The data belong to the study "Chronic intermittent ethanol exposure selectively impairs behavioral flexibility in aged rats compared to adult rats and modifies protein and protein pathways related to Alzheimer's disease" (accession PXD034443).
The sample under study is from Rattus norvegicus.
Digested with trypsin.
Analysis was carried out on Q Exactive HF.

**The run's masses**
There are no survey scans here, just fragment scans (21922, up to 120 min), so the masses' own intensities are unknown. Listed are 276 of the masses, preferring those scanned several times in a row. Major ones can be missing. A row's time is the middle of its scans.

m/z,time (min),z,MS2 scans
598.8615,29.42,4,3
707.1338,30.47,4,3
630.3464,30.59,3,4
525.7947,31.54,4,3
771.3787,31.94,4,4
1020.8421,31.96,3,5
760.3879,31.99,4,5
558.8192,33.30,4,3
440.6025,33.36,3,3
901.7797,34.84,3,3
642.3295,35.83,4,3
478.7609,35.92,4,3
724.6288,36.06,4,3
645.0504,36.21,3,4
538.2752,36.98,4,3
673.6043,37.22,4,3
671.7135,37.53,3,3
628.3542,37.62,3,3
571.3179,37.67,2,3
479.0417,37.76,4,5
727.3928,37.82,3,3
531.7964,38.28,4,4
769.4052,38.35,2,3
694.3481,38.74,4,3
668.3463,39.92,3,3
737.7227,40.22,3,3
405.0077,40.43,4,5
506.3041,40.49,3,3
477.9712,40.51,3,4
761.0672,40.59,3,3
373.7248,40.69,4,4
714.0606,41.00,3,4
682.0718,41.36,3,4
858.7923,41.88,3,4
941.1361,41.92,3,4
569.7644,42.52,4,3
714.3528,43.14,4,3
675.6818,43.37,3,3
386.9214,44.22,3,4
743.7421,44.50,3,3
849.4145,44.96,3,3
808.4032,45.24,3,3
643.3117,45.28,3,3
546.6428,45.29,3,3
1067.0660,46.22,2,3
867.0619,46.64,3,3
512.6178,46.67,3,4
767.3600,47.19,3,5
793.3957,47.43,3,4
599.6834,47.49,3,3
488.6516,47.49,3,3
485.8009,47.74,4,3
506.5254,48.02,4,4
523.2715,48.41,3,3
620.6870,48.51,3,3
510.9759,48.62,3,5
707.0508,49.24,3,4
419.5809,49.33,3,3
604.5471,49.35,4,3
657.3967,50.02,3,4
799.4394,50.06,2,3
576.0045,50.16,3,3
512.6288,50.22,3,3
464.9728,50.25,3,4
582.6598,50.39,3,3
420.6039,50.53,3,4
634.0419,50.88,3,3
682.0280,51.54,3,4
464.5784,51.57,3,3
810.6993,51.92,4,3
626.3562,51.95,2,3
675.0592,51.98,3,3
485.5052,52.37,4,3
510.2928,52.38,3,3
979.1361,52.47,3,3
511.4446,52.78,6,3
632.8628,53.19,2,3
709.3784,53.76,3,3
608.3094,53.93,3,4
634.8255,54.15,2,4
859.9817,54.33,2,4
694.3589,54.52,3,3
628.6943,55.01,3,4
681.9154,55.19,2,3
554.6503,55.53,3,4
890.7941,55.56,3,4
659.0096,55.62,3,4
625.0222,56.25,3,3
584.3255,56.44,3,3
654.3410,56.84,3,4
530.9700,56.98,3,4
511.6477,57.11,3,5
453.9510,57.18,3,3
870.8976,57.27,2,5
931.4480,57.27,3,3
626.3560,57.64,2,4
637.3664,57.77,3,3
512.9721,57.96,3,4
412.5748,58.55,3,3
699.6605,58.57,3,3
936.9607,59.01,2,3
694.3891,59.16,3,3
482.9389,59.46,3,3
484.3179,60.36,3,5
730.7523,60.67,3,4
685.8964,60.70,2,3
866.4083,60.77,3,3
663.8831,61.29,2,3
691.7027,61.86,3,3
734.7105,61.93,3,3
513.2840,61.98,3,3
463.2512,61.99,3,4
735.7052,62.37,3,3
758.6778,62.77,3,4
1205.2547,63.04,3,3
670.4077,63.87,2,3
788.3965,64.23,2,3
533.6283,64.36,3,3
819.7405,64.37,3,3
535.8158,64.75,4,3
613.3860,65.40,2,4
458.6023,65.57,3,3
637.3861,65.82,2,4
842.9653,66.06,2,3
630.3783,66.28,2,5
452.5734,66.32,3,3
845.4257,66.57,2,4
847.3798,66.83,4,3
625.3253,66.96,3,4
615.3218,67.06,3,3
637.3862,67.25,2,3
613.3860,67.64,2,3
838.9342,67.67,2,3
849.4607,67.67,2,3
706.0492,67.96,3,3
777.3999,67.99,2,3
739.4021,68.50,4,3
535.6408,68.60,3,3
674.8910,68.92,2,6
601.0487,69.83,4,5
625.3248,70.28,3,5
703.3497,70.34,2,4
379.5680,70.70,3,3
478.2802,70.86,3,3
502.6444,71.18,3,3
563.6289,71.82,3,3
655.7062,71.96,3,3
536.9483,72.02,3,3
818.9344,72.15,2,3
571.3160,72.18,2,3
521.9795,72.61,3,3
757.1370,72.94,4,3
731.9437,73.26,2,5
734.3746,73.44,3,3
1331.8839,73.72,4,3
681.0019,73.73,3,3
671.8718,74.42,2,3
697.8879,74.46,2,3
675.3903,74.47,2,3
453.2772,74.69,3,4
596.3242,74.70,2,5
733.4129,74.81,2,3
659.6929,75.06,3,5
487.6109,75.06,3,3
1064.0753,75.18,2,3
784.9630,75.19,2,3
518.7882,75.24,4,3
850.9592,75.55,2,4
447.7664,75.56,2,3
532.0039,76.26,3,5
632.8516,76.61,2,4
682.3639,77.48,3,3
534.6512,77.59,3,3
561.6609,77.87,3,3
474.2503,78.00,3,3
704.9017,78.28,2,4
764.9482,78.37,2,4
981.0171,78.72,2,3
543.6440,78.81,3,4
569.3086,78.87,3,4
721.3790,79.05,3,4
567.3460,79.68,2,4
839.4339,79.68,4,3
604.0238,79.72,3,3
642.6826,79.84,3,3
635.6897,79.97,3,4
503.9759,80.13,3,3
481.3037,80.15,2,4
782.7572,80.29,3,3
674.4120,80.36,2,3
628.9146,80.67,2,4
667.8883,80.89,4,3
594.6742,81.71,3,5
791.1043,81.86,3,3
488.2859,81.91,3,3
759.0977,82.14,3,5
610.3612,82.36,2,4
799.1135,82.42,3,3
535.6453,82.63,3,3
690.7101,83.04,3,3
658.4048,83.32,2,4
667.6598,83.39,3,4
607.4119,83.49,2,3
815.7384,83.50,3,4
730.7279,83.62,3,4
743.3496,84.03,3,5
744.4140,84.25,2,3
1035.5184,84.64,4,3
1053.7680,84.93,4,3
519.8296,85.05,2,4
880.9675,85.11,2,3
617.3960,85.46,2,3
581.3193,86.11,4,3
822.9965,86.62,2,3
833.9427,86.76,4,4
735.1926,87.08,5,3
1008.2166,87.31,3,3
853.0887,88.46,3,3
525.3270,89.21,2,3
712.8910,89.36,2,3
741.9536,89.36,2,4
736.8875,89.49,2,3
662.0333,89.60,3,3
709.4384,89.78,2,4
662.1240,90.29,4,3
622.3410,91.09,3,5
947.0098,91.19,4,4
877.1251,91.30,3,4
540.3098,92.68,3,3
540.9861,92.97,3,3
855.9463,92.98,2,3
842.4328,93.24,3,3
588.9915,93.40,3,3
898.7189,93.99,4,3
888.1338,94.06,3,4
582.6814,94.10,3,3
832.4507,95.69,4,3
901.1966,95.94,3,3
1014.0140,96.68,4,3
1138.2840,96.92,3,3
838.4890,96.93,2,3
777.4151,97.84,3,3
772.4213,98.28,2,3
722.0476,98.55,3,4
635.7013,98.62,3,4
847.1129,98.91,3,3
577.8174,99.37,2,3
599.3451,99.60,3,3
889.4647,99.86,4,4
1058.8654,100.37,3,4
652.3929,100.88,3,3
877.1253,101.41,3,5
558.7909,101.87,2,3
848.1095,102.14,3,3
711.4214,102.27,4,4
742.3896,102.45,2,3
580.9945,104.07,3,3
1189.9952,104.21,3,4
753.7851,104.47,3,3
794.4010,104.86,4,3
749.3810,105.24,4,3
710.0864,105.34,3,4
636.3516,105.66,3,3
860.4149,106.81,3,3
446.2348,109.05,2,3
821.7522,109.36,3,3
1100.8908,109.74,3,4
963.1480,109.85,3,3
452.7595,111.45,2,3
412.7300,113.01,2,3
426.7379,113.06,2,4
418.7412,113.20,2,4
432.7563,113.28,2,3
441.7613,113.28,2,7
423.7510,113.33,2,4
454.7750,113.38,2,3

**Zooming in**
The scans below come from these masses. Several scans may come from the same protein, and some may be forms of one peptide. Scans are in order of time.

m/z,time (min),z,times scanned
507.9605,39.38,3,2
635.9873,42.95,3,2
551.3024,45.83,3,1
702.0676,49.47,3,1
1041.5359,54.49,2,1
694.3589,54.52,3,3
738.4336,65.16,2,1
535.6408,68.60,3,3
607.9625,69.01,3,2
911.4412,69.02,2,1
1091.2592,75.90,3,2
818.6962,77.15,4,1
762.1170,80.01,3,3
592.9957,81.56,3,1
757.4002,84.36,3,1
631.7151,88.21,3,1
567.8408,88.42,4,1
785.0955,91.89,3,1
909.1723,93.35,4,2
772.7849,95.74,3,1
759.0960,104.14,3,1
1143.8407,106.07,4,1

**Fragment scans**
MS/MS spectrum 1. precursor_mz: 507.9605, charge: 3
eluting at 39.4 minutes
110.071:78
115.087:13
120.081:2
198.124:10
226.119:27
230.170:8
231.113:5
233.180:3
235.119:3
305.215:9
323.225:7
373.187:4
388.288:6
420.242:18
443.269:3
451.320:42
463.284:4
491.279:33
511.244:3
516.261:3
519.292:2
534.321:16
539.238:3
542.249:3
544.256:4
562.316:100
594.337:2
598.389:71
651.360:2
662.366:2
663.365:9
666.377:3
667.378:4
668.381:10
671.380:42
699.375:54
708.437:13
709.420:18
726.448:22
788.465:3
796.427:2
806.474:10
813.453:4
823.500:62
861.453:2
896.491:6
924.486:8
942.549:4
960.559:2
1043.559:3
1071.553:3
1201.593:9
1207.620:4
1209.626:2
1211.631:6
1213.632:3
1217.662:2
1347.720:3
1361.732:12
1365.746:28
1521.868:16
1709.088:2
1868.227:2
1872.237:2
Annotation: y1 +K[+304.2071] (451.320), y2 +F (598.389), y3 +Q (726.448), y4 +P (823.500), y5 +H (960.559), b1 +[+304.2071]-D (420.242), b2 +A (491.279), b3 +A (562.316), b4 +H (699.375), b5 +P (796.427), b6 +Q (924.486), b7 +F (1071.553), y3-H2O (708.437), y3-NH3 (709.420), y4-NH3 (806.474), a2 (463.284), a3 (534.321), a4 (671.380), a6 (896.491), a7 (1043.559), p (1521.868), int(PQ-CO) (198.124), int(PQ) (226.119), int(HP) (235.119), int(PQF) (373.187), immonium H (110.071), immonium F (120.081), whole tag (305.215)
Shortlist:
#1 [+304.2071]-DAAHPQFK[+304.2071] 99%
From: Isochorismatase domain containing 2A (Isoc2a, A0A8I6GL72)

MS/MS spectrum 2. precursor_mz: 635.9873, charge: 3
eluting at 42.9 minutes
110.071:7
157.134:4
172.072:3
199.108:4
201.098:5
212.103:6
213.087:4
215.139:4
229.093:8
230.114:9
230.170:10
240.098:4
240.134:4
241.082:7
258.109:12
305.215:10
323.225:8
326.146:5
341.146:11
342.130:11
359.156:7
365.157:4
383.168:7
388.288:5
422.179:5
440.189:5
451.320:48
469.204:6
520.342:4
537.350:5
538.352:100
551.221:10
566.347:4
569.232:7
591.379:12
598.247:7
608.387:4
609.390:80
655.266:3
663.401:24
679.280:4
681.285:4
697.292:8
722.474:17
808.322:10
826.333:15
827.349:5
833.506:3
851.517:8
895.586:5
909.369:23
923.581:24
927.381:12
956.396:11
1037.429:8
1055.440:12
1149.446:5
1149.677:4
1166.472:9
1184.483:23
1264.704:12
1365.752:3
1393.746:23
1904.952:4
Annotation: y1 +K[+304.2071] (451.320), y2 +S (538.352), y3 +A (609.390), y4 +L (722.474), y5 +E (851.517), b3 +GGG (172.072), b4 +G (229.093), b5 +P (326.146), b6 +G (383.168), b7 +G (440.189), b8 +E (569.232), b9 +Q (697.292), b10 +E (826.333), b11 +T (927.381), b12 +Q (1055.440), b13 +E (1184.483), y2-H2O (520.342), y3-H2O (591.379), y5-H2O (833.506), b6-H2O (365.157), b7-H2O (422.179), b8-H2O (551.221), b9-H2O (679.280), b10-H2O (808.322), b11-H2O (909.369), b12-H2O (1037.429), b13-H2O (1166.472), a4 (201.098), int(GGP) (212.103), int(TQ) (230.114), int(EQ-H2O) (240.098), int(EQ) (258.109), int(PGGE) (341.146), int(QET) (359.156), int(PGGEQ) (469.204), int(PGGEQE) (598.247), whole tag (305.215)
Shortlist:
#1 GGGGPGGEQETQELASK[+304.2071] 99%
From: Purine rich element binding protein B (ENSRNOG00000062895, A0A8I5ZNK4)

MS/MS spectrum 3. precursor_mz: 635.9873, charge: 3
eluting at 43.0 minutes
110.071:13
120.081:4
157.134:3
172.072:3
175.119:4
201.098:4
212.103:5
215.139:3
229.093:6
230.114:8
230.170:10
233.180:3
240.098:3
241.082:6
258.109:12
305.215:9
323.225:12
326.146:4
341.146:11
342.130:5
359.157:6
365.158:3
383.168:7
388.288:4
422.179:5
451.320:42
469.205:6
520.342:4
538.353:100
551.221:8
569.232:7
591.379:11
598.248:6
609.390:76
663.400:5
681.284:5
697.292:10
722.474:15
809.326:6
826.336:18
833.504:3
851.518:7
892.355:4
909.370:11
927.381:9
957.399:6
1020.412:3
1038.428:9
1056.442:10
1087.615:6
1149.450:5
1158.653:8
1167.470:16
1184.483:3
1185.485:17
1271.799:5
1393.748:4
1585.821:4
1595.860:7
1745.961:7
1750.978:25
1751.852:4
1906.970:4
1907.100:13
The same precursor as scan 2 and at about the same time. The peaks in common include scan 2's b10, b11, b13, y1, y2, y3, y4 and y5.
Annotation: y1 +K[+304.2071] (451.320), y2 +S (538.353), y3 +A (609.390), y4 +L (722.474), y5 +E (851.518), b3 +GGG (172.072), b4 +G (229.093), b5 +P (326.146), b6 +G (383.168), b8 +GE (569.232), b9 +Q (697.292), b10 +E (826.336), b11 +T (927.381), b13 +QE (1184.483), y2-H2O (520.342), y3-H2O (591.379), y5-H2O (833.504), b6-H2O (365.158), b7-H2O (422.179), b8-H2O (551.221), b11-H2O (909.370), a4 (201.098), int(GGP) (212.103), int(TQ) (230.114), int(EQ-H2O) (240.098), int(EQ) (258.109), int(PGGE) (341.146), int(QET) (359.157), int(PGGEQ) (469.205), int(PGGEQE) (598.248), whole tag (305.215)
Shortlist:
#1 GGGGPGGEQETQELASK[+304.2071] 99%
From: Purine rich element binding protein B (ENSRNOG00000062895, A0A8I5ZNK4)

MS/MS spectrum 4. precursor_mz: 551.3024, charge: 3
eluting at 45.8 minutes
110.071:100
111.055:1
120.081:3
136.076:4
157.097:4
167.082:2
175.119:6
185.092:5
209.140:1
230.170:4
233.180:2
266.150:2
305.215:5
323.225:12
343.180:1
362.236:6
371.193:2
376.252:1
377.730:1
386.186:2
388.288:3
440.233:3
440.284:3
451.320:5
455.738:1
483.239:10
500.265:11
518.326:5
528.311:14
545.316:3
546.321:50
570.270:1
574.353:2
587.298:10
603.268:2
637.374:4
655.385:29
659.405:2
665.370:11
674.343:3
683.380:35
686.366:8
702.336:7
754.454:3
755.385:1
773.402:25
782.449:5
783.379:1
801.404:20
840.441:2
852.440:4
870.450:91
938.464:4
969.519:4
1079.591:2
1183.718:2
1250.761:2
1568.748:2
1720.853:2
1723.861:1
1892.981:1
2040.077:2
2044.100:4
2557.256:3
Annotation: y1 +R (175.119), y4 +PPM (500.265), y5 +S (587.298), y6 +V (686.366), y7 +S (773.402), y8 +P (870.450), y9 +V (969.519), b1 +[+304.2071]-G (362.236), b3 +PS (546.321), b4 +H (683.380), b5 +V (782.449), y3-NH3 (386.186), y4-NH3 (483.239), y5-NH3 (570.270), y7-H2O (755.385), y8-H2O (852.440), b3-H2O (528.311), b4-H2O (665.370), a3 (518.326), a4 (655.385), a5 (754.454), int(PS-CO) (157.097), int(PS-H2O) (167.082), int(PS) (185.092), int(PSVS) (371.193), immonium H (110.071), whole tag (305.215)
Shortlist:
#1 [+304.2071]-GPSHVPSVSPPMR 99%
From: Heparan sulfate proteoglycan 2 (Hspg2, F1LTJ5)

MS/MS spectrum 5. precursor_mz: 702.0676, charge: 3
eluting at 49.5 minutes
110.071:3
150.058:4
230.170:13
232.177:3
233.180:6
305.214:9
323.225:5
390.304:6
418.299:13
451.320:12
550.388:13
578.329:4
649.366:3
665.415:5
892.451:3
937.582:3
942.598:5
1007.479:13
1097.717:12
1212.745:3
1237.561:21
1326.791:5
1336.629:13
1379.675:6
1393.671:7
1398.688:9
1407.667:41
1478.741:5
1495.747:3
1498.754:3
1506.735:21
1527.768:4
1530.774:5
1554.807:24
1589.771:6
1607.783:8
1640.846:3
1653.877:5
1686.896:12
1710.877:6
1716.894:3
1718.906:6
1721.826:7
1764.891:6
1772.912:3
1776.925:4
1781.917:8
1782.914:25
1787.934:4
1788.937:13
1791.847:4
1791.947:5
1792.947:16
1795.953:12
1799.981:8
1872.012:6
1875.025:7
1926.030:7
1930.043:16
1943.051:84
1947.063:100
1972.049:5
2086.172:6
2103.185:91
Annotation: y1 +K[+304.2071] (451.320), y2 +V (550.388), y3 +D (665.415), y4 +K[+304.2071] (1097.717), y5 +D (1212.745), y6 +N (1326.791), y9 +C[+57.0215]AE (1686.896), b1 +[+304.2071]-I (418.299), b2 +C[+57.0215] (578.329), b3 +A (649.366), b5 +EN (892.451), b6 +D (1007.479), b8 +K[+304.2071]D (1554.807), b9 +V (1653.877), a1 (390.304), whole tag (305.214)
Shortlist:
#1 [+304.2071]-IC[+57.0215]AENDK[+304.2071]DVK[+304.2071] 99%
From: E3 ubiquitin-protein ligase CBL (Cbl, A0A8I6G3R2)

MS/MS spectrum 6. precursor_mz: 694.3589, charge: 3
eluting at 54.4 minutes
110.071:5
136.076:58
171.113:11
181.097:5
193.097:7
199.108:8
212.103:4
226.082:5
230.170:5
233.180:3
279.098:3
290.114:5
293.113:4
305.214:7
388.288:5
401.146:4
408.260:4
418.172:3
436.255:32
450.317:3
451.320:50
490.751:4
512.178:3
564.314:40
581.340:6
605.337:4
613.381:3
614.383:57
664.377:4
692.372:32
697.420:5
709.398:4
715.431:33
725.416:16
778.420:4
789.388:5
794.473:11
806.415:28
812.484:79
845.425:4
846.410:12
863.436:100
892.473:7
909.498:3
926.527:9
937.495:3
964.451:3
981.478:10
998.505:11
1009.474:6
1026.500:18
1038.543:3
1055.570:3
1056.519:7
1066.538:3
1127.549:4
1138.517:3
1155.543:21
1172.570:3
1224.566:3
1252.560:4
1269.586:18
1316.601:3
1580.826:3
Annotation: y1 +K[+304.2071] (451.320), y2 +Y (614.383), y3 +T (715.431), y4 +P (812.484), y5 +N (926.527), y6 +E (1055.570), b1 +[+304.2071]-M (436.255), b2 +Q (564.314), b3 +Q (692.372), b4 +N (806.415), b5 +G (863.436), b6 +Y (1026.500), b7 +E (1155.543), b8 +N (1269.586), y3-H2O (697.420), y4-H2O (794.473), y5-NH3 (909.498), y6-NH3 (1038.543), b4-NH3 (789.388), b5-H2O (845.425), b5-NH3 (846.410), b6-NH3 (1009.474), b7-NH3 (1138.517), b8-NH3 (1252.560), a1 (408.260), a3 (664.377), a4 (778.420), a6 (998.505), a7 (1127.549), int(PT-CO) (171.113), int(PT-H2O) (181.097), int(PT) (199.108), int(NP) (212.103), int(YE) (293.113), immonium Y (136.076), whole tag (305.214)
Shortlist:
#1 [+304.2071]-MQQNGYENPTYK[+304.2071] 99%
From: Amyloid-beta precursor protein (App, P08592)

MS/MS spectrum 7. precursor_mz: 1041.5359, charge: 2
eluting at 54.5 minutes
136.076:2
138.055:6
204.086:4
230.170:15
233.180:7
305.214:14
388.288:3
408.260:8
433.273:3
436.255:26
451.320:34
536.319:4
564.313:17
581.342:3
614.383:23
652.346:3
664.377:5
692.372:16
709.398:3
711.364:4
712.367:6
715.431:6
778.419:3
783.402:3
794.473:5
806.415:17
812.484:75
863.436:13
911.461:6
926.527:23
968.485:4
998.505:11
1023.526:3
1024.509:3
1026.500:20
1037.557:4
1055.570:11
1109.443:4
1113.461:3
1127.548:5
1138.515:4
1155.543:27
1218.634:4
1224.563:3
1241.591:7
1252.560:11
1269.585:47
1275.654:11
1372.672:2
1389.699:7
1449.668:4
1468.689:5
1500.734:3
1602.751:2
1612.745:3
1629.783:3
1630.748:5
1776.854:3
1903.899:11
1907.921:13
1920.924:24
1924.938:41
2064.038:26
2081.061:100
Annotation: y1 +K[+304.2071] (451.320), y2 +Y (614.383), y3 +T (715.431), y4 +P (812.484), y5 +N (926.527), y6 +E (1055.570), y7 +Y (1218.634), y8 +G (1275.654), y9 +N (1389.699), b1 +[+304.2071]-M (436.255), b2 +Q (564.313), b3 +Q (692.372), b4 +N (806.415), b5 +G (863.436), b6 +Y (1026.500), b7 +E (1155.543), b8 +N (1269.585), b11 +PTY (1630.748), y4-H2O (794.473), y6-H2O (1037.557), y9-NH3 (1372.672), y10-NH3 (1500.734), b7-NH3 (1138.515), b8-NH3 (1252.560), b10-H2O (1449.668), b11-H2O (1612.745), a1 (408.260), a2 (536.319), a3 (664.377), a4 (778.419), a6 (998.505), a7 (1127.548), a8 (1241.591), a11 (1602.751), p (2081.061), immonium Y (136.076), whole tag (305.214)
Shortlist:
#1 [+304.2071]-MQQNGYENPTYK[+304.2071] as its M+1 isotope 99%
From: Amyloid-beta precursor protein (App, P08592)

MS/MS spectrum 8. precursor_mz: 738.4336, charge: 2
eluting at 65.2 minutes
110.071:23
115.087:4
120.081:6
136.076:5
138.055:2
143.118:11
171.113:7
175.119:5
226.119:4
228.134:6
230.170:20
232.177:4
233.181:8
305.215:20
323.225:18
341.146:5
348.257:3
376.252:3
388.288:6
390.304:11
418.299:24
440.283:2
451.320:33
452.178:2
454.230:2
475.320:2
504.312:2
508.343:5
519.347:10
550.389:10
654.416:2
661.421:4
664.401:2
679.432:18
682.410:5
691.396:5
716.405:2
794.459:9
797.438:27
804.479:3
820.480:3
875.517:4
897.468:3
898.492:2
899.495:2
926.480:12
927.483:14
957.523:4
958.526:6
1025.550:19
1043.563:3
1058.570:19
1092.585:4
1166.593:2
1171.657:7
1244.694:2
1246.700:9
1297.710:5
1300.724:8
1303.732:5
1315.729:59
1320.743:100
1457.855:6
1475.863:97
Annotation: y1 +K[+304.2071] (451.320), y2 +V (550.389), y3 +E (679.432), y4 +D (794.459), y5 +Y (957.523), y6 +T (1058.570), b1 +[+304.2071]-L (418.299), b2 +T (519.347), b3 +Y (682.410), b4 +D (797.438), b5 +E (926.480), b6 +V (1025.550), y3-H2O (661.421), b3-H2O (664.401), a1 (390.304), a3 (654.416), p (1475.863), immonium Y (136.076), whole tag (305.215), b5 M+1 (927.483)
Shortlist:
#1 [+304.2071]-LTYDEVK[+304.2071] 99%
From: E3 ubiquitin-protein ligase CBL (Cbl, A0A8I6G3R2)

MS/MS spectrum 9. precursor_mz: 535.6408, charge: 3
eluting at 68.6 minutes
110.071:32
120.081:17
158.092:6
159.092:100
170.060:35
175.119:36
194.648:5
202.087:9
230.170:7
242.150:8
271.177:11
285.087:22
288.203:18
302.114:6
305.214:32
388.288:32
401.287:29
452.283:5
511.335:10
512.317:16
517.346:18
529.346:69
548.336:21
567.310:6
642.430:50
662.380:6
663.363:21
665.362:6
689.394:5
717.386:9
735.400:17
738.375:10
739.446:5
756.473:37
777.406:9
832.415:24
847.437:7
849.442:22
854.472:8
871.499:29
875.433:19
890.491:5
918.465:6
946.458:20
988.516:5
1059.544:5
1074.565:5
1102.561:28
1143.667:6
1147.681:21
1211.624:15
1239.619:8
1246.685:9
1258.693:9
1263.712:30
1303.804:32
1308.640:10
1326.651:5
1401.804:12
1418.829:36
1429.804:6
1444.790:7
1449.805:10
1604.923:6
Annotation: y1 +R (175.119), y2 +L (288.203), y3 +I (401.287), y4 +Q (529.346), y5 +L (642.430), y6 +N (756.473), y7 +D (871.499), y8 +K[+304.2071] (1303.804), y9 +D (1418.829), b2 +WD (302.114), b4 +K[+304.2071]D (849.442), y1-NH3 (158.092), y2-NH3 (271.177), y4-H2O (511.335), y4-NH3 (512.317), y6-NH3 (739.446), y7-NH3 (854.472), y9-NH3 (1401.804), b3-NH3 (717.386), b4-NH3 (832.415), b5-NH3 (946.458), b6-NH3 (1059.544), int(LQ) (242.150), int(DK[+304.2071]) (548.336), int(K[+304.2071]DN) (662.380), int(DK[+304.2071]D) (663.363), int(DK[+304.2071]DN) (777.406), immonium W (159.092), whole tag (305.214)
Shortlist:
#1 WDK[+304.2071]DNLQILR 99%
From: N(alpha)-acetyltransferase 15, NatA auxiliary subunit (Naa15, D3ZD89)

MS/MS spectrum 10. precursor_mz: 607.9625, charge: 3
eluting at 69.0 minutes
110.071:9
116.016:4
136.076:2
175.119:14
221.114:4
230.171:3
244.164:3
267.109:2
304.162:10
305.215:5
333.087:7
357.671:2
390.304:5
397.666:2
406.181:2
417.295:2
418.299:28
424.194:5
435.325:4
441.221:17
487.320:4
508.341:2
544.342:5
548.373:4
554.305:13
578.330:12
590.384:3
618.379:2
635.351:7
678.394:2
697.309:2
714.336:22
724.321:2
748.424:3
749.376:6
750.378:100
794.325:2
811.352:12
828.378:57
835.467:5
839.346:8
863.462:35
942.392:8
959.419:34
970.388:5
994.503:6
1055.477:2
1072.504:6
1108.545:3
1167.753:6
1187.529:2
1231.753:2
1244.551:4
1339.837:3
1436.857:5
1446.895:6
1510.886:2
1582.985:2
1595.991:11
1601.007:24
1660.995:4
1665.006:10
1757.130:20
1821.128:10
Annotation: y1 +R (175.119), y2 +E (304.162), y3 +H (441.221), y3 2+ (221.114), y4 +L (554.305), y5 +C[+57.0215] (714.336), y5 2+ (357.671), y6 +N (828.378), y7 +M (959.419), y8 +L (1072.504), y9 +D (1187.529), y10 +G (1244.551), b1 +[+304.2071]-L (418.299), b2 +C[+57.0215] (578.330), b3 +G (635.351), b4 +D (750.378), b5 +L (863.462), b6 +M (994.503), b7 +N (1108.545), y3-NH3 (424.194), y5-NH3 (697.309), y6-NH3 (811.352), y6-NH3 2+ (406.181), y7-NH3 (942.392), y8-NH3 (1055.477), a1 (390.304), a5 (835.467), int(HE) (267.109), int(C[+57.0215]GD) (333.087), immonium H (110.071), whole tag (305.215)
Shortlist:
#1 [+304.2071]-LC[+57.0215]GDLMNC[+57.0215]LHER 99%
From: Protein kinase C and casein kinase substrate in neurons 2 protein (Pacsin2, Q9QY17)

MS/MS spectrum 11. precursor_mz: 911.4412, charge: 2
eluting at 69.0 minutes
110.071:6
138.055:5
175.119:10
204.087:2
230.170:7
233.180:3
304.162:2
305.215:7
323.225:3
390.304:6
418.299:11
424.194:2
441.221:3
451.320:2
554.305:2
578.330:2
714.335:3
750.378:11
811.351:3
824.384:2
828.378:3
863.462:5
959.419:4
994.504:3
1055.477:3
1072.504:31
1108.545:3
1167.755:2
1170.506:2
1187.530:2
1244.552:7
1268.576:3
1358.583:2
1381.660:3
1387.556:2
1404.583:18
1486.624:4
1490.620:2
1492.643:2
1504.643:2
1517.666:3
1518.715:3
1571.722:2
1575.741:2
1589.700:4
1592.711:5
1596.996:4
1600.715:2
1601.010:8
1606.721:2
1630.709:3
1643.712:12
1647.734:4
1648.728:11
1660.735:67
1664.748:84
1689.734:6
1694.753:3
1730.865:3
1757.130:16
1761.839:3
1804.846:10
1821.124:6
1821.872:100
Same neutral mass as scan 10, in a different charge state and at about the same time. Shared peaks include that scan's y3, y4, y5, y6, y7, y8, y9 and y10.
Annotation: y1 +R (175.119), y2 +E (304.162), y3 +H (441.221), y4 +L (554.305), y5 +C[+57.0215] (714.335), y6 +N (828.378), y7 +M (959.419), y8 +L (1072.504), y9 +D (1187.530), y10 +G (1244.552), y11 +C[+57.0215] (1404.583), b1 +[+304.2071]-L (418.299), b2 +C[+57.0215] (578.330), b4 +GD (750.378), b5 +L (863.462), b6 +M (994.504), b7 +N (1108.545), b8 +C[+57.0215] (1268.576), b9 +L (1381.660), b10 +H (1518.715), b11 2+ +E (824.384), y3-NH3 (424.194), y6-NH3 (811.351), y8-NH3 (1055.477), y9-NH3 (1170.506), y11-NH3 (1387.556), a1 (390.304), p (1821.872), immonium H (110.071), whole tag (305.215)
Shortlist:
#1 [+304.2071]-LC[+57.0215]GDLMNC[+57.0215]LHER 99%
From: Protein kinase C and casein kinase substrate in neurons 2 protein (Pacsin2, Q9QY17)

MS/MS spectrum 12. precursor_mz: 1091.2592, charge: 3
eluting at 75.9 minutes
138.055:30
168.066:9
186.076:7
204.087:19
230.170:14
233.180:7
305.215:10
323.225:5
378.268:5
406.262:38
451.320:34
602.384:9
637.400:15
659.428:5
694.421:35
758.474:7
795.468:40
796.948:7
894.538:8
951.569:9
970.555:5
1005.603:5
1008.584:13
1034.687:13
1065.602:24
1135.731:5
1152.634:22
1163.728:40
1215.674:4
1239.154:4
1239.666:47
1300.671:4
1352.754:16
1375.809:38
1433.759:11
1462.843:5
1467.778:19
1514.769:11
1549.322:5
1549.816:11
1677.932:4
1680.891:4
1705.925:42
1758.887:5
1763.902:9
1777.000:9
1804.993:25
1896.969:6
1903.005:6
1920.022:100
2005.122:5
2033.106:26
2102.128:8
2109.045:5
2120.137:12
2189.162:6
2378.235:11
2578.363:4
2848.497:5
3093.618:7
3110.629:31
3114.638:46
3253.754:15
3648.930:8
Annotation: y1 +K[+304.2071] (451.320), y2 +W (637.400), y3 +G (694.421), y4 +T (795.468), y5 +V (894.538), y7 +GG (1008.584), y8 +G (1065.602), y9 +S (1152.634), y10 +S (1239.666), y11 +I (1352.754), y12 +D (1467.778), y14 +NV (1680.891), y16 +SE (1896.969), y18 +PN[+0.9840] (2109.045), y22 2+ (1433.759), b1 +[+304.2071]-T (406.262), b3 +PV (602.384), b4 +K[+304.2071] (1034.687), b5 +E (1163.728), b7 +PN[+0.9840] (1375.809), b8 +S (1462.843), b10 +EN (1705.925), b11 +V (1804.993), b12 +D (1920.022), b13 +I (2033.106), b14 +S (2120.137), b18 (2378.235), b19 2+ +V (1239.154), b20 +T (2578.363), y13-NH3 (1549.816), y22-H2O (2848.497), b12-NH3 (1903.005), b14-H2O (2102.128), b15-H2O (2189.162), a1 (378.268), a5 (1135.731), a10 (1677.932), a11 (1777.000), a13 (2005.122), int(PVK[+304.2071]E) (758.474), int(PVK[+304.2071]EPN[+0.9840]) (970.555), whole tag (305.215)
Shortlist:
#1 [+304.2071]-TPVK[+304.2071]EPN[+0.9840]SENVDISSGGGVTGWK[+304.2071] 98%
From: Ras-related protein Rab-10 (Rab10, P35281)

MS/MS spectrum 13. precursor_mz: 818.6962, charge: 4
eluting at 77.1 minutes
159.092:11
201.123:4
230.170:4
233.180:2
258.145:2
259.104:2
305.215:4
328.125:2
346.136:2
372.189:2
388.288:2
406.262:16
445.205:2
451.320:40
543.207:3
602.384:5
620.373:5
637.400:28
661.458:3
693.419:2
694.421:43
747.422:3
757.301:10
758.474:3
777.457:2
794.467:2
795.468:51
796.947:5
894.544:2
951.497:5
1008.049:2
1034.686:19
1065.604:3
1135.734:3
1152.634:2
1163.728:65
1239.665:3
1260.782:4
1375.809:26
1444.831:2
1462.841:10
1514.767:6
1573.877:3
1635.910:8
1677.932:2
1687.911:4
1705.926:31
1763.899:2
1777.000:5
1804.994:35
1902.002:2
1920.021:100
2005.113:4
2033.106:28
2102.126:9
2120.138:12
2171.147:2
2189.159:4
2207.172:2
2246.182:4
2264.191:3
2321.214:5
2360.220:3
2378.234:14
The same neutral mass as scan 12, in a different charge state. Shared peaks include that scan's y1, y2, y3, y4, y5, y8, y9 and y10.
Annotation: y1 +K[+304.2071] (451.320), y2 +W (637.400), y3 +G (694.421), y4 +T (795.468), y5 +V (894.544), y8 +GGG (1065.604), y9 +S (1152.634), y10 +S (1239.665), b1 +[+304.2071]-T (406.262), b3 +PV (602.384), b4 +K[+304.2071] (1034.686), b5 +E (1163.728), b6 +P (1260.782), b7 +N[+0.9840] (1375.809), b8 +S (1462.841), b10 +EN (1705.926), b11 +V (1804.994), b12 +D (1920.021), b13 +I (2033.106), b14 +S (2120.138), b15 +S (2207.172), b16 +G (2264.191), b17 +G (2321.214), b18 +G (2378.234), y2-NH3 (620.373), y4-H2O (777.457), b8-H2O (1444.831), b9-H2O (1573.877), b10-H2O (1687.911), b12-H2O (1902.002), b13-H2O 2+ (1008.049), b14-H2O (2102.126), b15-H2O (2189.159), b16-H2O (2246.182), b18-H2O (2360.220), a5 (1135.734), a10 (1677.932), a11 (1777.000), a13 (2005.113), int(IS) (201.123), int(GVT) (258.145), int(SGGG) (259.104), int(PN[+0.9840]SEN) (543.207), int(PVK[+304.2071]E) (758.474), immonium W (159.092), whole tag (305.215)
Shortlist:
#1 [+304.2071]-TPVK[+304.2071]EPN[+0.9840]SENVDISSGGGVTGWK[+304.2071] 98%
From: Ras-related protein Rab-10 (Rab10, P35281)

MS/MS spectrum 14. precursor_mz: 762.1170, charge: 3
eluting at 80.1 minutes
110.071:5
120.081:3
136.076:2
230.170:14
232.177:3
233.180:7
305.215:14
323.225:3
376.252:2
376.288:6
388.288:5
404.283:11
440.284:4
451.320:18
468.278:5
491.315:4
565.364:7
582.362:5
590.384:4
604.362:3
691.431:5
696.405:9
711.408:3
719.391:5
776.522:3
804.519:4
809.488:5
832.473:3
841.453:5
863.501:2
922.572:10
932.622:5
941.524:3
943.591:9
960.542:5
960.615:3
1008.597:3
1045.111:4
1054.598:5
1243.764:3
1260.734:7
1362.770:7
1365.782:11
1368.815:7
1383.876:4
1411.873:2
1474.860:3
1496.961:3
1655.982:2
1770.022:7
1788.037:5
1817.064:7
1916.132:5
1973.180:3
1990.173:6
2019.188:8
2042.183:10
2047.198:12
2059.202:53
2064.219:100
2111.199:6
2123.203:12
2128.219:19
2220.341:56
Annotation: y1 +K[+304.2071] (451.320), y2 +N (565.364), y3 +M (696.405), y4 +L (809.488), y5 +L (922.572), b1 +[+304.2071]-V (404.283), b2 +S (491.315), b3 +V (590.384), b4 +T (691.431), b5 +I (804.519), b6 +R (960.615), b10 (1362.770), y9-CH4SO (1260.734), y14-CH4SO (1817.064), b6-NH3 (943.591), b13-CH4SO (1655.982), b14-CH4SO (1770.022), a1 (376.288), a5 (776.522), a6 (932.622), whole tag (305.215)
Shortlist:
#1 [+304.2071]-VSVTIRPGM[+15.9949]TLLMNK[+304.2071] 99%
From: D-dopachrome decarboxylase (Ddt, P80254)

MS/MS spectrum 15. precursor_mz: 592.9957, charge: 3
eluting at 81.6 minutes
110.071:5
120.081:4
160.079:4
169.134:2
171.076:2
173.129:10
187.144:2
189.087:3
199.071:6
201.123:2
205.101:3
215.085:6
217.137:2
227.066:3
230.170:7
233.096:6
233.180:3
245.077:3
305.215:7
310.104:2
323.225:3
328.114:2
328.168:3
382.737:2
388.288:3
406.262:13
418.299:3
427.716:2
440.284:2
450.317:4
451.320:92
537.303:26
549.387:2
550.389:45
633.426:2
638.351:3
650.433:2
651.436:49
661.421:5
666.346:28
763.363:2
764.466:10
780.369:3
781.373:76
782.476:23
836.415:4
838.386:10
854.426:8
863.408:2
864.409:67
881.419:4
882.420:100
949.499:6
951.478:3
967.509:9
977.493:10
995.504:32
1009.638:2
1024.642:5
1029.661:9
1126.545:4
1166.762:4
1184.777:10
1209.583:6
Annotation: y1 +K[+304.2071] (451.320), y2 +V (550.389), y3 +T (651.436), y4 +M (782.476), b1 +[+304.2071]-T (406.262), b2 +M (537.303), b3 +E (666.346), b4 +D (781.373), b5 +T (882.420), b6 +L (995.504), b7 +M (1126.545), y3-H2O (633.426), y4-H2O (764.466), y4-H2O 2+ (382.737), b4-H2O (763.363), b5-H2O (864.409), b6-H2O (977.493), b8-H2O (1209.583), a3 (638.351), a5 (854.426), a6 (967.509), int(TV-CO) (173.129), int(TV) (201.123), int(MT-CO) (205.101), int(MT-H2O) (215.085), int(ED-H2O) (227.066), int(MT) (233.096), int(ED) (245.077), whole tag (305.215)
Shortlist:
#1 [+304.2071]-TMEDTLMTVK[+304.2071] 99%
From: Arfaptin-2 (Arfip2, Q6AY65)

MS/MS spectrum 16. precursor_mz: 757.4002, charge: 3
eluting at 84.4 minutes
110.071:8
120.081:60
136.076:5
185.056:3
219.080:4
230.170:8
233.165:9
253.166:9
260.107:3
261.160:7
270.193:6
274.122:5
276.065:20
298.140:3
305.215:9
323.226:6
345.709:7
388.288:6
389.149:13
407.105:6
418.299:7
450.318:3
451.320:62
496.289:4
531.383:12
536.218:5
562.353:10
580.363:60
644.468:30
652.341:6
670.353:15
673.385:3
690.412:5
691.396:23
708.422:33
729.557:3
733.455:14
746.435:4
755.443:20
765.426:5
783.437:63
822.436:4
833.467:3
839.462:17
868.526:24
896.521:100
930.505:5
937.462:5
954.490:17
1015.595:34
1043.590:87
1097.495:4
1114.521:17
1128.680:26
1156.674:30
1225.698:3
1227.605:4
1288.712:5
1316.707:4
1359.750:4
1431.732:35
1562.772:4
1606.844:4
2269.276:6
Annotation: y1 +K[+304.2071] (451.320), y2 +E (580.363), y3 +Q (708.422), y4 +M (839.462), y5 +D (954.490), y6 +C[+57.0215] (1114.521), y7 +L (1227.605), b2 +IR (270.193), b4 +PE (496.289), b6 +SS (670.353), b7 +I (783.437), b8 +L (896.521), b9 +F (1043.590), b10 +L (1156.674), b11 +C[+57.0215] (1316.707), b12 +D (1431.732), b13 +M (1562.772), y2-H2O (562.353), y3-H2O (690.412), y3-NH3 (691.396), y3-H2O 2+ (345.709), y4-NH3 (822.436), y5-NH3 (937.462), y6-NH3 (1097.495), b2-NH3 (253.166), b6-H2O (652.341), b7-H2O (765.426), a7 (755.443), a8 (868.526), a9 (1015.595), a10 (1128.680), a11 (1288.712), int(LF-CO) (233.165), int(MQ) (260.107), int(LF) (261.160), int(LC[+57.0215]) (274.122), int(C[+57.0215]D) (276.065), int(LC[+57.0215]D) (389.149), int(C[+57.0215]DM) (407.105), int(FLC[+57.0215]D) (536.218), immonium F (120.081), whole tag (305.215)
Shortlist:
#1 IRPESSILFLC[+57.0215]DMQEK[+304.2071] 99%
From: Isochorismatase domain containing 2A (Isoc2a, A0A8I6GL72)

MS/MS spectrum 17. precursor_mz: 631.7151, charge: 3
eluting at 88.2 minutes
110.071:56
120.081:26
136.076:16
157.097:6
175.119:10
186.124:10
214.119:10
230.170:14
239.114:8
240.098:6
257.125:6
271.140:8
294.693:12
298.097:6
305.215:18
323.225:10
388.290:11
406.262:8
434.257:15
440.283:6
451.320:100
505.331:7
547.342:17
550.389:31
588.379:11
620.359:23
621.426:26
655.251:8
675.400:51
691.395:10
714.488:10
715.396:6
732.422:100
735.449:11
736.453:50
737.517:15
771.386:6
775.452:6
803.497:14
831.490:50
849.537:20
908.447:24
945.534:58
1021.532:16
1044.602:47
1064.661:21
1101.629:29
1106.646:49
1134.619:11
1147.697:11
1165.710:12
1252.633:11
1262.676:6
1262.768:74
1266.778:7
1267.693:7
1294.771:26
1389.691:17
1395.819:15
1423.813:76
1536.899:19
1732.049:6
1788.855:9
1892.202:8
Annotation: y1 +K[+304.2071] (451.320), y2 +V (550.389), y3 +A (621.426), y4 +D (736.453), y5 +I (849.537), b1 +[+304.2071]-E (434.257), b2 +L (547.342), b3 +Q (675.400), b4 +G (732.422), b5 +V (831.490), b6 +N (945.534), b7 +V (1044.602), b4-NH3 (715.396), a1 (406.262), a5 (803.497), int(GV) (157.097), int(VN-CO) (186.124), int(VN) (214.119), int(GVN) (271.140), whole tag (305.215)
Shortlist:
#1 [+304.2071]-ELQGVNVIDAVK[+304.2071] 99%
From: Leucine-rich repeat transmembrane neuronal protein 3 (Lrrtm3, D3ZAL8)

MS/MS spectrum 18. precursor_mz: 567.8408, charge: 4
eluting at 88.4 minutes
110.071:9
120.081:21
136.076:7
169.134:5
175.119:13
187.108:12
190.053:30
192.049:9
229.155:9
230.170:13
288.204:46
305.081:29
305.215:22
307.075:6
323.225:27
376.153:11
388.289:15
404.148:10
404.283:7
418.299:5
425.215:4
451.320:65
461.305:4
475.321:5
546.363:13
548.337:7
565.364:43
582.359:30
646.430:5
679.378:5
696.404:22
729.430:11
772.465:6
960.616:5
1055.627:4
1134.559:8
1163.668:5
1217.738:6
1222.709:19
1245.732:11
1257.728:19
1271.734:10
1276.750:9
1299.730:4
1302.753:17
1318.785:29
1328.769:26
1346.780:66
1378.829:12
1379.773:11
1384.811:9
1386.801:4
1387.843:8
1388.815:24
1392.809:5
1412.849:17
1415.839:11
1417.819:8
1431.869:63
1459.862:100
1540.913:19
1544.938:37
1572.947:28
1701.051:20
Relative to scan 14, the neutral mass is about 16.00 Da lighter. The peaks in common include that scan's b1, b6, y1, y2 and y3. Shifted by that mass: scan 14's b10 to 1346.780.
Annotation: y1 +K[+304.2071] (451.320), y2 +N (565.364), y3 +M (696.404), b1 +[+304.2071]-V (404.283), b6 (960.616), b9 +PGM (1245.732), b10 +T (1346.780), b11 +L (1459.862), b12 +L (1572.947), y2-NH3 (548.337), y3-NH3 (679.378), b10-H2O (1328.769), a9 (1217.738), a10 (1318.785), a11 (1431.869), whole tag (305.215)
Shortlist:
#1 [+304.2071]-VSVTIRPGMTLLMNK[+304.2071] 99%
From: D-dopachrome decarboxylase (Ddt, P80254)

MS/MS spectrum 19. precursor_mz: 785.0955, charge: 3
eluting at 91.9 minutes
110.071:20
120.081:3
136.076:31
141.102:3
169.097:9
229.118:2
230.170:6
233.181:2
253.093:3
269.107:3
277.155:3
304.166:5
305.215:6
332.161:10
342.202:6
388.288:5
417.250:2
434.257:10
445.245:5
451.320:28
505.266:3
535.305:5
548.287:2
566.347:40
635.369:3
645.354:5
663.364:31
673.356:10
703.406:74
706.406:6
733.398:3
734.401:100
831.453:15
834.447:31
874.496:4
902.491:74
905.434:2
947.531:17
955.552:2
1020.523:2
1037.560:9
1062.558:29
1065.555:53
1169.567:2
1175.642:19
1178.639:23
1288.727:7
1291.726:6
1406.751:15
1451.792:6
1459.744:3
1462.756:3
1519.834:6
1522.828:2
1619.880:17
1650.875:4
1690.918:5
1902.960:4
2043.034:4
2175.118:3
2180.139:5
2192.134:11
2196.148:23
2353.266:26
Annotation: y1 +K[+304.2071] (451.320), y2 +D (566.347), y3 +H (703.406), y4 +M (834.447), y5 +L (947.531), y6 +D (1062.558), y7 +I (1175.642), y8 +L (1288.727), y9 +Y (1451.792), y10 +A (1522.828), y11 +P (1619.880), y12 +A (1690.918), b1 +[+304.2071]-E (434.257), b2 +T (535.305), b3 +Q (663.364), b4 +A (734.401), b5 +P (831.453), b6 +A (902.491), b7 +Y (1065.555), b8 +L (1178.639), b9 +I (1291.726), b10 +D (1406.751), b11 +L (1519.834), b12 +M (1650.875), b14 +HD (1902.960), b3-H2O (645.354), a3 (635.369), a4 (706.406), a6 (874.496), a7 (1037.560), p (2353.266), int(AP-CO) (141.102), int(AP) (169.097), int(ID) (229.118), int(HD) (253.093), int(MH) (269.107), int(YL) (277.155), int(PAY) (332.161), int(LID) (342.202), int(PAYL) (445.245), int(YLID) (505.266), int(PAYLID) (673.356), immonium H (110.071), immonium Y (136.076), whole tag (305.215)
Shortlist:
#1 [+304.2071]-ETQAPAYLIDLMHDK[+304.2071] 99%
From: Kinesin-associated protein 3 (Kifap3, A0A0G2K0P1)

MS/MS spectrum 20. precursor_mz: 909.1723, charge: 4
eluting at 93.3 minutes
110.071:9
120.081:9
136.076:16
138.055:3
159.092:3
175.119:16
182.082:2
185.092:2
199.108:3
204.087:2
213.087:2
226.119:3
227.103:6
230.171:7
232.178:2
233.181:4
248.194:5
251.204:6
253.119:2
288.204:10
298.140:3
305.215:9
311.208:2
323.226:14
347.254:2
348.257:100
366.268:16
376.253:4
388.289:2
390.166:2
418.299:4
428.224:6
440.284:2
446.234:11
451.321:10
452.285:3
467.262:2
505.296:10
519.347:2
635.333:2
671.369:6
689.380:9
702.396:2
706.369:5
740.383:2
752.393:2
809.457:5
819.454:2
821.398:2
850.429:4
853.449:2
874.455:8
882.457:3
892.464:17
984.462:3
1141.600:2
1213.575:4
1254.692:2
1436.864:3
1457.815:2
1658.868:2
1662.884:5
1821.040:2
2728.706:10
Annotation: none made
Shortlist: none found

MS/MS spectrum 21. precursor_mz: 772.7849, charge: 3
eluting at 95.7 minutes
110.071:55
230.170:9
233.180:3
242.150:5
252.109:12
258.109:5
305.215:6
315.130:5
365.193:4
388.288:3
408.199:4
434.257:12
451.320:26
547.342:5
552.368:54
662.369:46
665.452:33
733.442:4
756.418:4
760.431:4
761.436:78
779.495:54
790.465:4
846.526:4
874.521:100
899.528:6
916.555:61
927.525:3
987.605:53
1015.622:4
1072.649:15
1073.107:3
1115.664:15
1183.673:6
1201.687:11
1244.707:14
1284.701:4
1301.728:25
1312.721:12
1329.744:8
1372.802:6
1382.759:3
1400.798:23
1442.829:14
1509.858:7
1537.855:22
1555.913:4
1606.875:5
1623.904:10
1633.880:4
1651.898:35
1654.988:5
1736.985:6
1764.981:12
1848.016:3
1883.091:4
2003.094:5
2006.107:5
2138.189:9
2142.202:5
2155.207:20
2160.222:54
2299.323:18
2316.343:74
Annotation: y1 +K[+304.2071] (451.320), y2 +T (552.368), y3 +I (665.452), y4 +N (779.495), y5 +H (916.555), y6 +V (1015.622), y7 +G (1072.649), y8 +E (1201.687), y9 +Q (1329.744), y10 +I (1442.829), y11 +I (1555.913), y12 +V (1654.988), y14 +LD (1883.091), b1 +[+304.2071]-E (434.257), b2 +L (547.342), b3 +D (662.369), b4 +V (761.436), b5 +I (874.521), b6 +I (987.605), b7 +Q (1115.664), b8 +E (1244.707), b9 +G (1301.728), b10 +V (1400.798), b11 +H (1537.855), b12 +N (1651.898), b13 +I (1764.981), y5-NH3 (899.528), y8-H2O (1183.673), y9-NH3 (1312.721), b9-NH3 (1284.701), b11-H2O 2+ (760.431), b12-H2O (1633.880), b14-H2O (1848.016), a4 (733.442), a5 (846.526), a10 (1372.802), a11 (1509.858), a12 (1623.904), a13 (1736.985), p (2316.343), int(IQ) (242.150), int(HN) (252.109), int(QE) (258.109), int(QEG) (315.130), int(HNI) (365.193), int(GVHN) (408.199), immonium H (110.071), whole tag (305.215)
Shortlist:
#1 [+304.2071]-ELDVIIQEGVHNITK[+304.2071] 99%
From: ATP-dependent RNA helicase SUPV3L1, mitochondrial (Supv3l1, Q5EBA1)

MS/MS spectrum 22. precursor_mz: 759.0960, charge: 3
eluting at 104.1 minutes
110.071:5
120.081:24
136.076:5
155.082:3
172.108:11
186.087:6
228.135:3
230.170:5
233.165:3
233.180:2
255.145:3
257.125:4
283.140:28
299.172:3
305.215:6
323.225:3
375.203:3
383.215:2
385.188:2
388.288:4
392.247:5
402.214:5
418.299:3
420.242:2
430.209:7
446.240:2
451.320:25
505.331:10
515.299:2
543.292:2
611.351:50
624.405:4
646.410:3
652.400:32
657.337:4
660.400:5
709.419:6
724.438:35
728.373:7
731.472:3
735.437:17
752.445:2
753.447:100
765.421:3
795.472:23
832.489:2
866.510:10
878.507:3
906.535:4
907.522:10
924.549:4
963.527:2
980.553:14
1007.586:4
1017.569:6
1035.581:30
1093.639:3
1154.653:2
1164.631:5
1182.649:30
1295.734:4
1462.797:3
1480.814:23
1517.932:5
Annotation: y1 +K[+304.2071] (451.320), y2 +C[+57.0215] (611.351), y3 +L (724.438), y4 +A (795.472), y5 +A (866.510), y6 +N (980.553), y7 +I (1093.639), b1 +[+304.2071]-S (392.247), b2 +L (505.331), b3 +F (652.400), b4 +T (753.447), b6 +PG (907.522), b7 +Q (1035.581), b8 +F (1182.649), b9 +I (1295.734), b11 +NA (1480.814), y6-NH3 (963.527), b4-H2O (735.437), b5-H2O (832.489), b7-H2O (1017.569), b8-H2O (1164.631), b11-H2O (1462.797), a3 (624.405), a7 (1007.586), a8 (1154.653), int(PG) (155.082), int(GQ) (186.087), int(IN) (228.135), int(NAA) (257.125), int(PGQ) (283.140), int(INA) (299.172), int(FIN) (375.203), int(PGQF) (430.209), int(GQFI) (446.240), int(PGQFI) (543.292), int(PGQFIN) (657.337), immonium F (120.081), whole tag (305.215)
Shortlist:
#1 [+304.2071]-SLFTPGQFINAALC[+57.0215]K[+304.2071] 99%
From: Nucleoporin 160 (Nup160, D3ZBL6)

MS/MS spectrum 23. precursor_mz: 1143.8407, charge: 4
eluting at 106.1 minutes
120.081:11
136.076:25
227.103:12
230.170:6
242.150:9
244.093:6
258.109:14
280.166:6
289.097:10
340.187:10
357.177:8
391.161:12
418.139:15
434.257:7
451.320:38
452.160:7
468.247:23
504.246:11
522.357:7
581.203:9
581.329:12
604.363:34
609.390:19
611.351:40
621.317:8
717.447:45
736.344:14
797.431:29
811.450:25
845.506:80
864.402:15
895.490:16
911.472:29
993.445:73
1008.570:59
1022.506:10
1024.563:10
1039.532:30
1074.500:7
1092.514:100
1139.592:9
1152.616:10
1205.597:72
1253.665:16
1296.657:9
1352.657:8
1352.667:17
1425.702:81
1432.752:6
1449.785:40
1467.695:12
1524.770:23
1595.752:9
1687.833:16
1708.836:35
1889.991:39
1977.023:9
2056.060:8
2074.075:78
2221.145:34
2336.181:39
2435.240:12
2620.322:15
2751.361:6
Annotation: y1 +K[+304.2071] (451.320), y2 +C[+57.0215] (611.351), y3 +W (797.431), y4 +N (911.472), y5 +Q (1039.532), y6 +I (1152.616), y7 +T (1253.665), y9 +PV (1449.785), b1 +[+304.2071]-E (434.257), b3 +GI (604.363), b4 +L (717.447), b5 +Q (845.506), b6 +Y (1008.570), b8 +C[+57.0215]Q (1296.657), b9 +E (1425.702), b10 +V (1524.770), b11 +Y (1687.833), y5-NH3 (1022.506), y9-NH3 (1432.752), p-NH3 4+ (1139.592), int(PE) (227.103), int(LQ) (242.150), int(QE) (258.109), int(C[+57.0215]Q) (289.097), int(PEL) (340.187), int(QEV) (357.177), int(C[+57.0215]QE) (418.139), int(QYC[+57.0215]) (452.160), int(PELQ) (468.247), int(YC[+57.0215]QE) (581.203), int(PELQI) (581.329), immonium Y (136.076)
Shortlist:
#1 [+304.2071]-EGILQYC[+57.0215]QEVYPELQITNVVEANQPVTIQNWC[+57.0215]K[+304.2071] 99%
From: Amyloid-beta precursor protein (App, P08592)

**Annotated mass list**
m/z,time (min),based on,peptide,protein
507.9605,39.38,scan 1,[+304.2071]-DAAHPQFK[+304.2071],Isoc2a
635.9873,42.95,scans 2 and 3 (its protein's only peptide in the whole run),GGGGPGGEQETQELASK[+304.2071],Purine rich element binding protein B (A0A8I5ZNK4) (rests on one peptide)
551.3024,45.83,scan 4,[+304.2071]-GPSHVPSVSPPMR,Hspg2
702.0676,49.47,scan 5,[+304.2071]-IC[+57.0215]AENDK[+304.2071]DVK[+304.2071],Cbl
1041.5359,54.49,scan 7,[+304.2071]-MQQNGYENPTYK[+304.2071] as its M+1 isotope,App
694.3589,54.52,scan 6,[+304.2071]-MQQNGYENPTYK[+304.2071],App
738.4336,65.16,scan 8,[+304.2071]-LTYDEVK[+304.2071],Cbl
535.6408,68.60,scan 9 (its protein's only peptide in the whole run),WDK[+304.2071]DNLQILR,Naa15 (rests on one peptide)
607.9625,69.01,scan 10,[+304.2071]-LC[+57.0215]GDLMNC[+57.0215]LHER,Pacsin2
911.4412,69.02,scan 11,[+304.2071]-LC[+57.0215]GDLMNC[+57.0215]LHER,Pacsin2
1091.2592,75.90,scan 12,[+304.2071]-TPVK[+304.2071]EPN[+0.9840]SENVDISSGGGVTGWK[+304.2071],Rab10
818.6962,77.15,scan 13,[+304.2071]-TPVK[+304.2071]EPN[+0.9840]SENVDISSGGGVTGWK[+304.2071],Rab10
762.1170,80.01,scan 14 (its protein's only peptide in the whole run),[+304.2071]-VSVTIRPGM[+15.9949]TLLMNK[+304.2071],Ddt (rests on one peptide)
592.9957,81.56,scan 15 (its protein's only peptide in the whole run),[+304.2071]-TMEDTLMTVK[+304.2071],Arfip2 (rests on one peptide)
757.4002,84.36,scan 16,IRPESSILFLC[+57.0215]DMQEK[+304.2071],Isoc2a
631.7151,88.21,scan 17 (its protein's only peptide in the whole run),[+304.2071]-ELQGVNVIDAVK[+304.2071],Lrrtm3 (rests on one peptide)
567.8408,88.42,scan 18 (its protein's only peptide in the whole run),[+304.2071]-VSVTIRPGMTLLMNK[+304.2071],Ddt (rests on one peptide)
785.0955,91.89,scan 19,[+304.2071]-ETQAPAYLIDLMHDK[+304.2071],Kifap3
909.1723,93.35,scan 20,not assigned,-
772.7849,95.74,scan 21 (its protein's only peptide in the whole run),[+304.2071]-ELDVIIQEGVHNITK[+304.2071],Supv3l1 (rests on one peptide)
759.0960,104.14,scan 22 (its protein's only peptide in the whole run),[+304.2071]-SLFTPGQFINAALC[+57.0215]K[+304.2071],Nup160 (rests on one peptide)
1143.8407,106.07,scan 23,[+304.2071]-EGILQYC[+57.0215]QEVYPELQITNVVEANQPVTIQNWC[+57.0215]K[+304.2071],App

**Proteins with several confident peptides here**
- Scans 1 and 16: 2 peptides of Isochorismatase domain containing 2A (Isoc2a, A0A8I6GL72). These scans cover residues 11-26 and 171-178 of its 214 residues.
- Scans 5 and 8: 2 peptides of E3 ubiquitin-protein ligase CBL (Cbl, A0A8I6G3R2). These scans cover residues 271-277 and 382-391 of its 914 residues.
- Scans 6, 7 and 23: 2 peptides of Amyloid-beta precursor protein (App, P08592). These scans cover residues 67-99 and 752-763 of its 770 residues.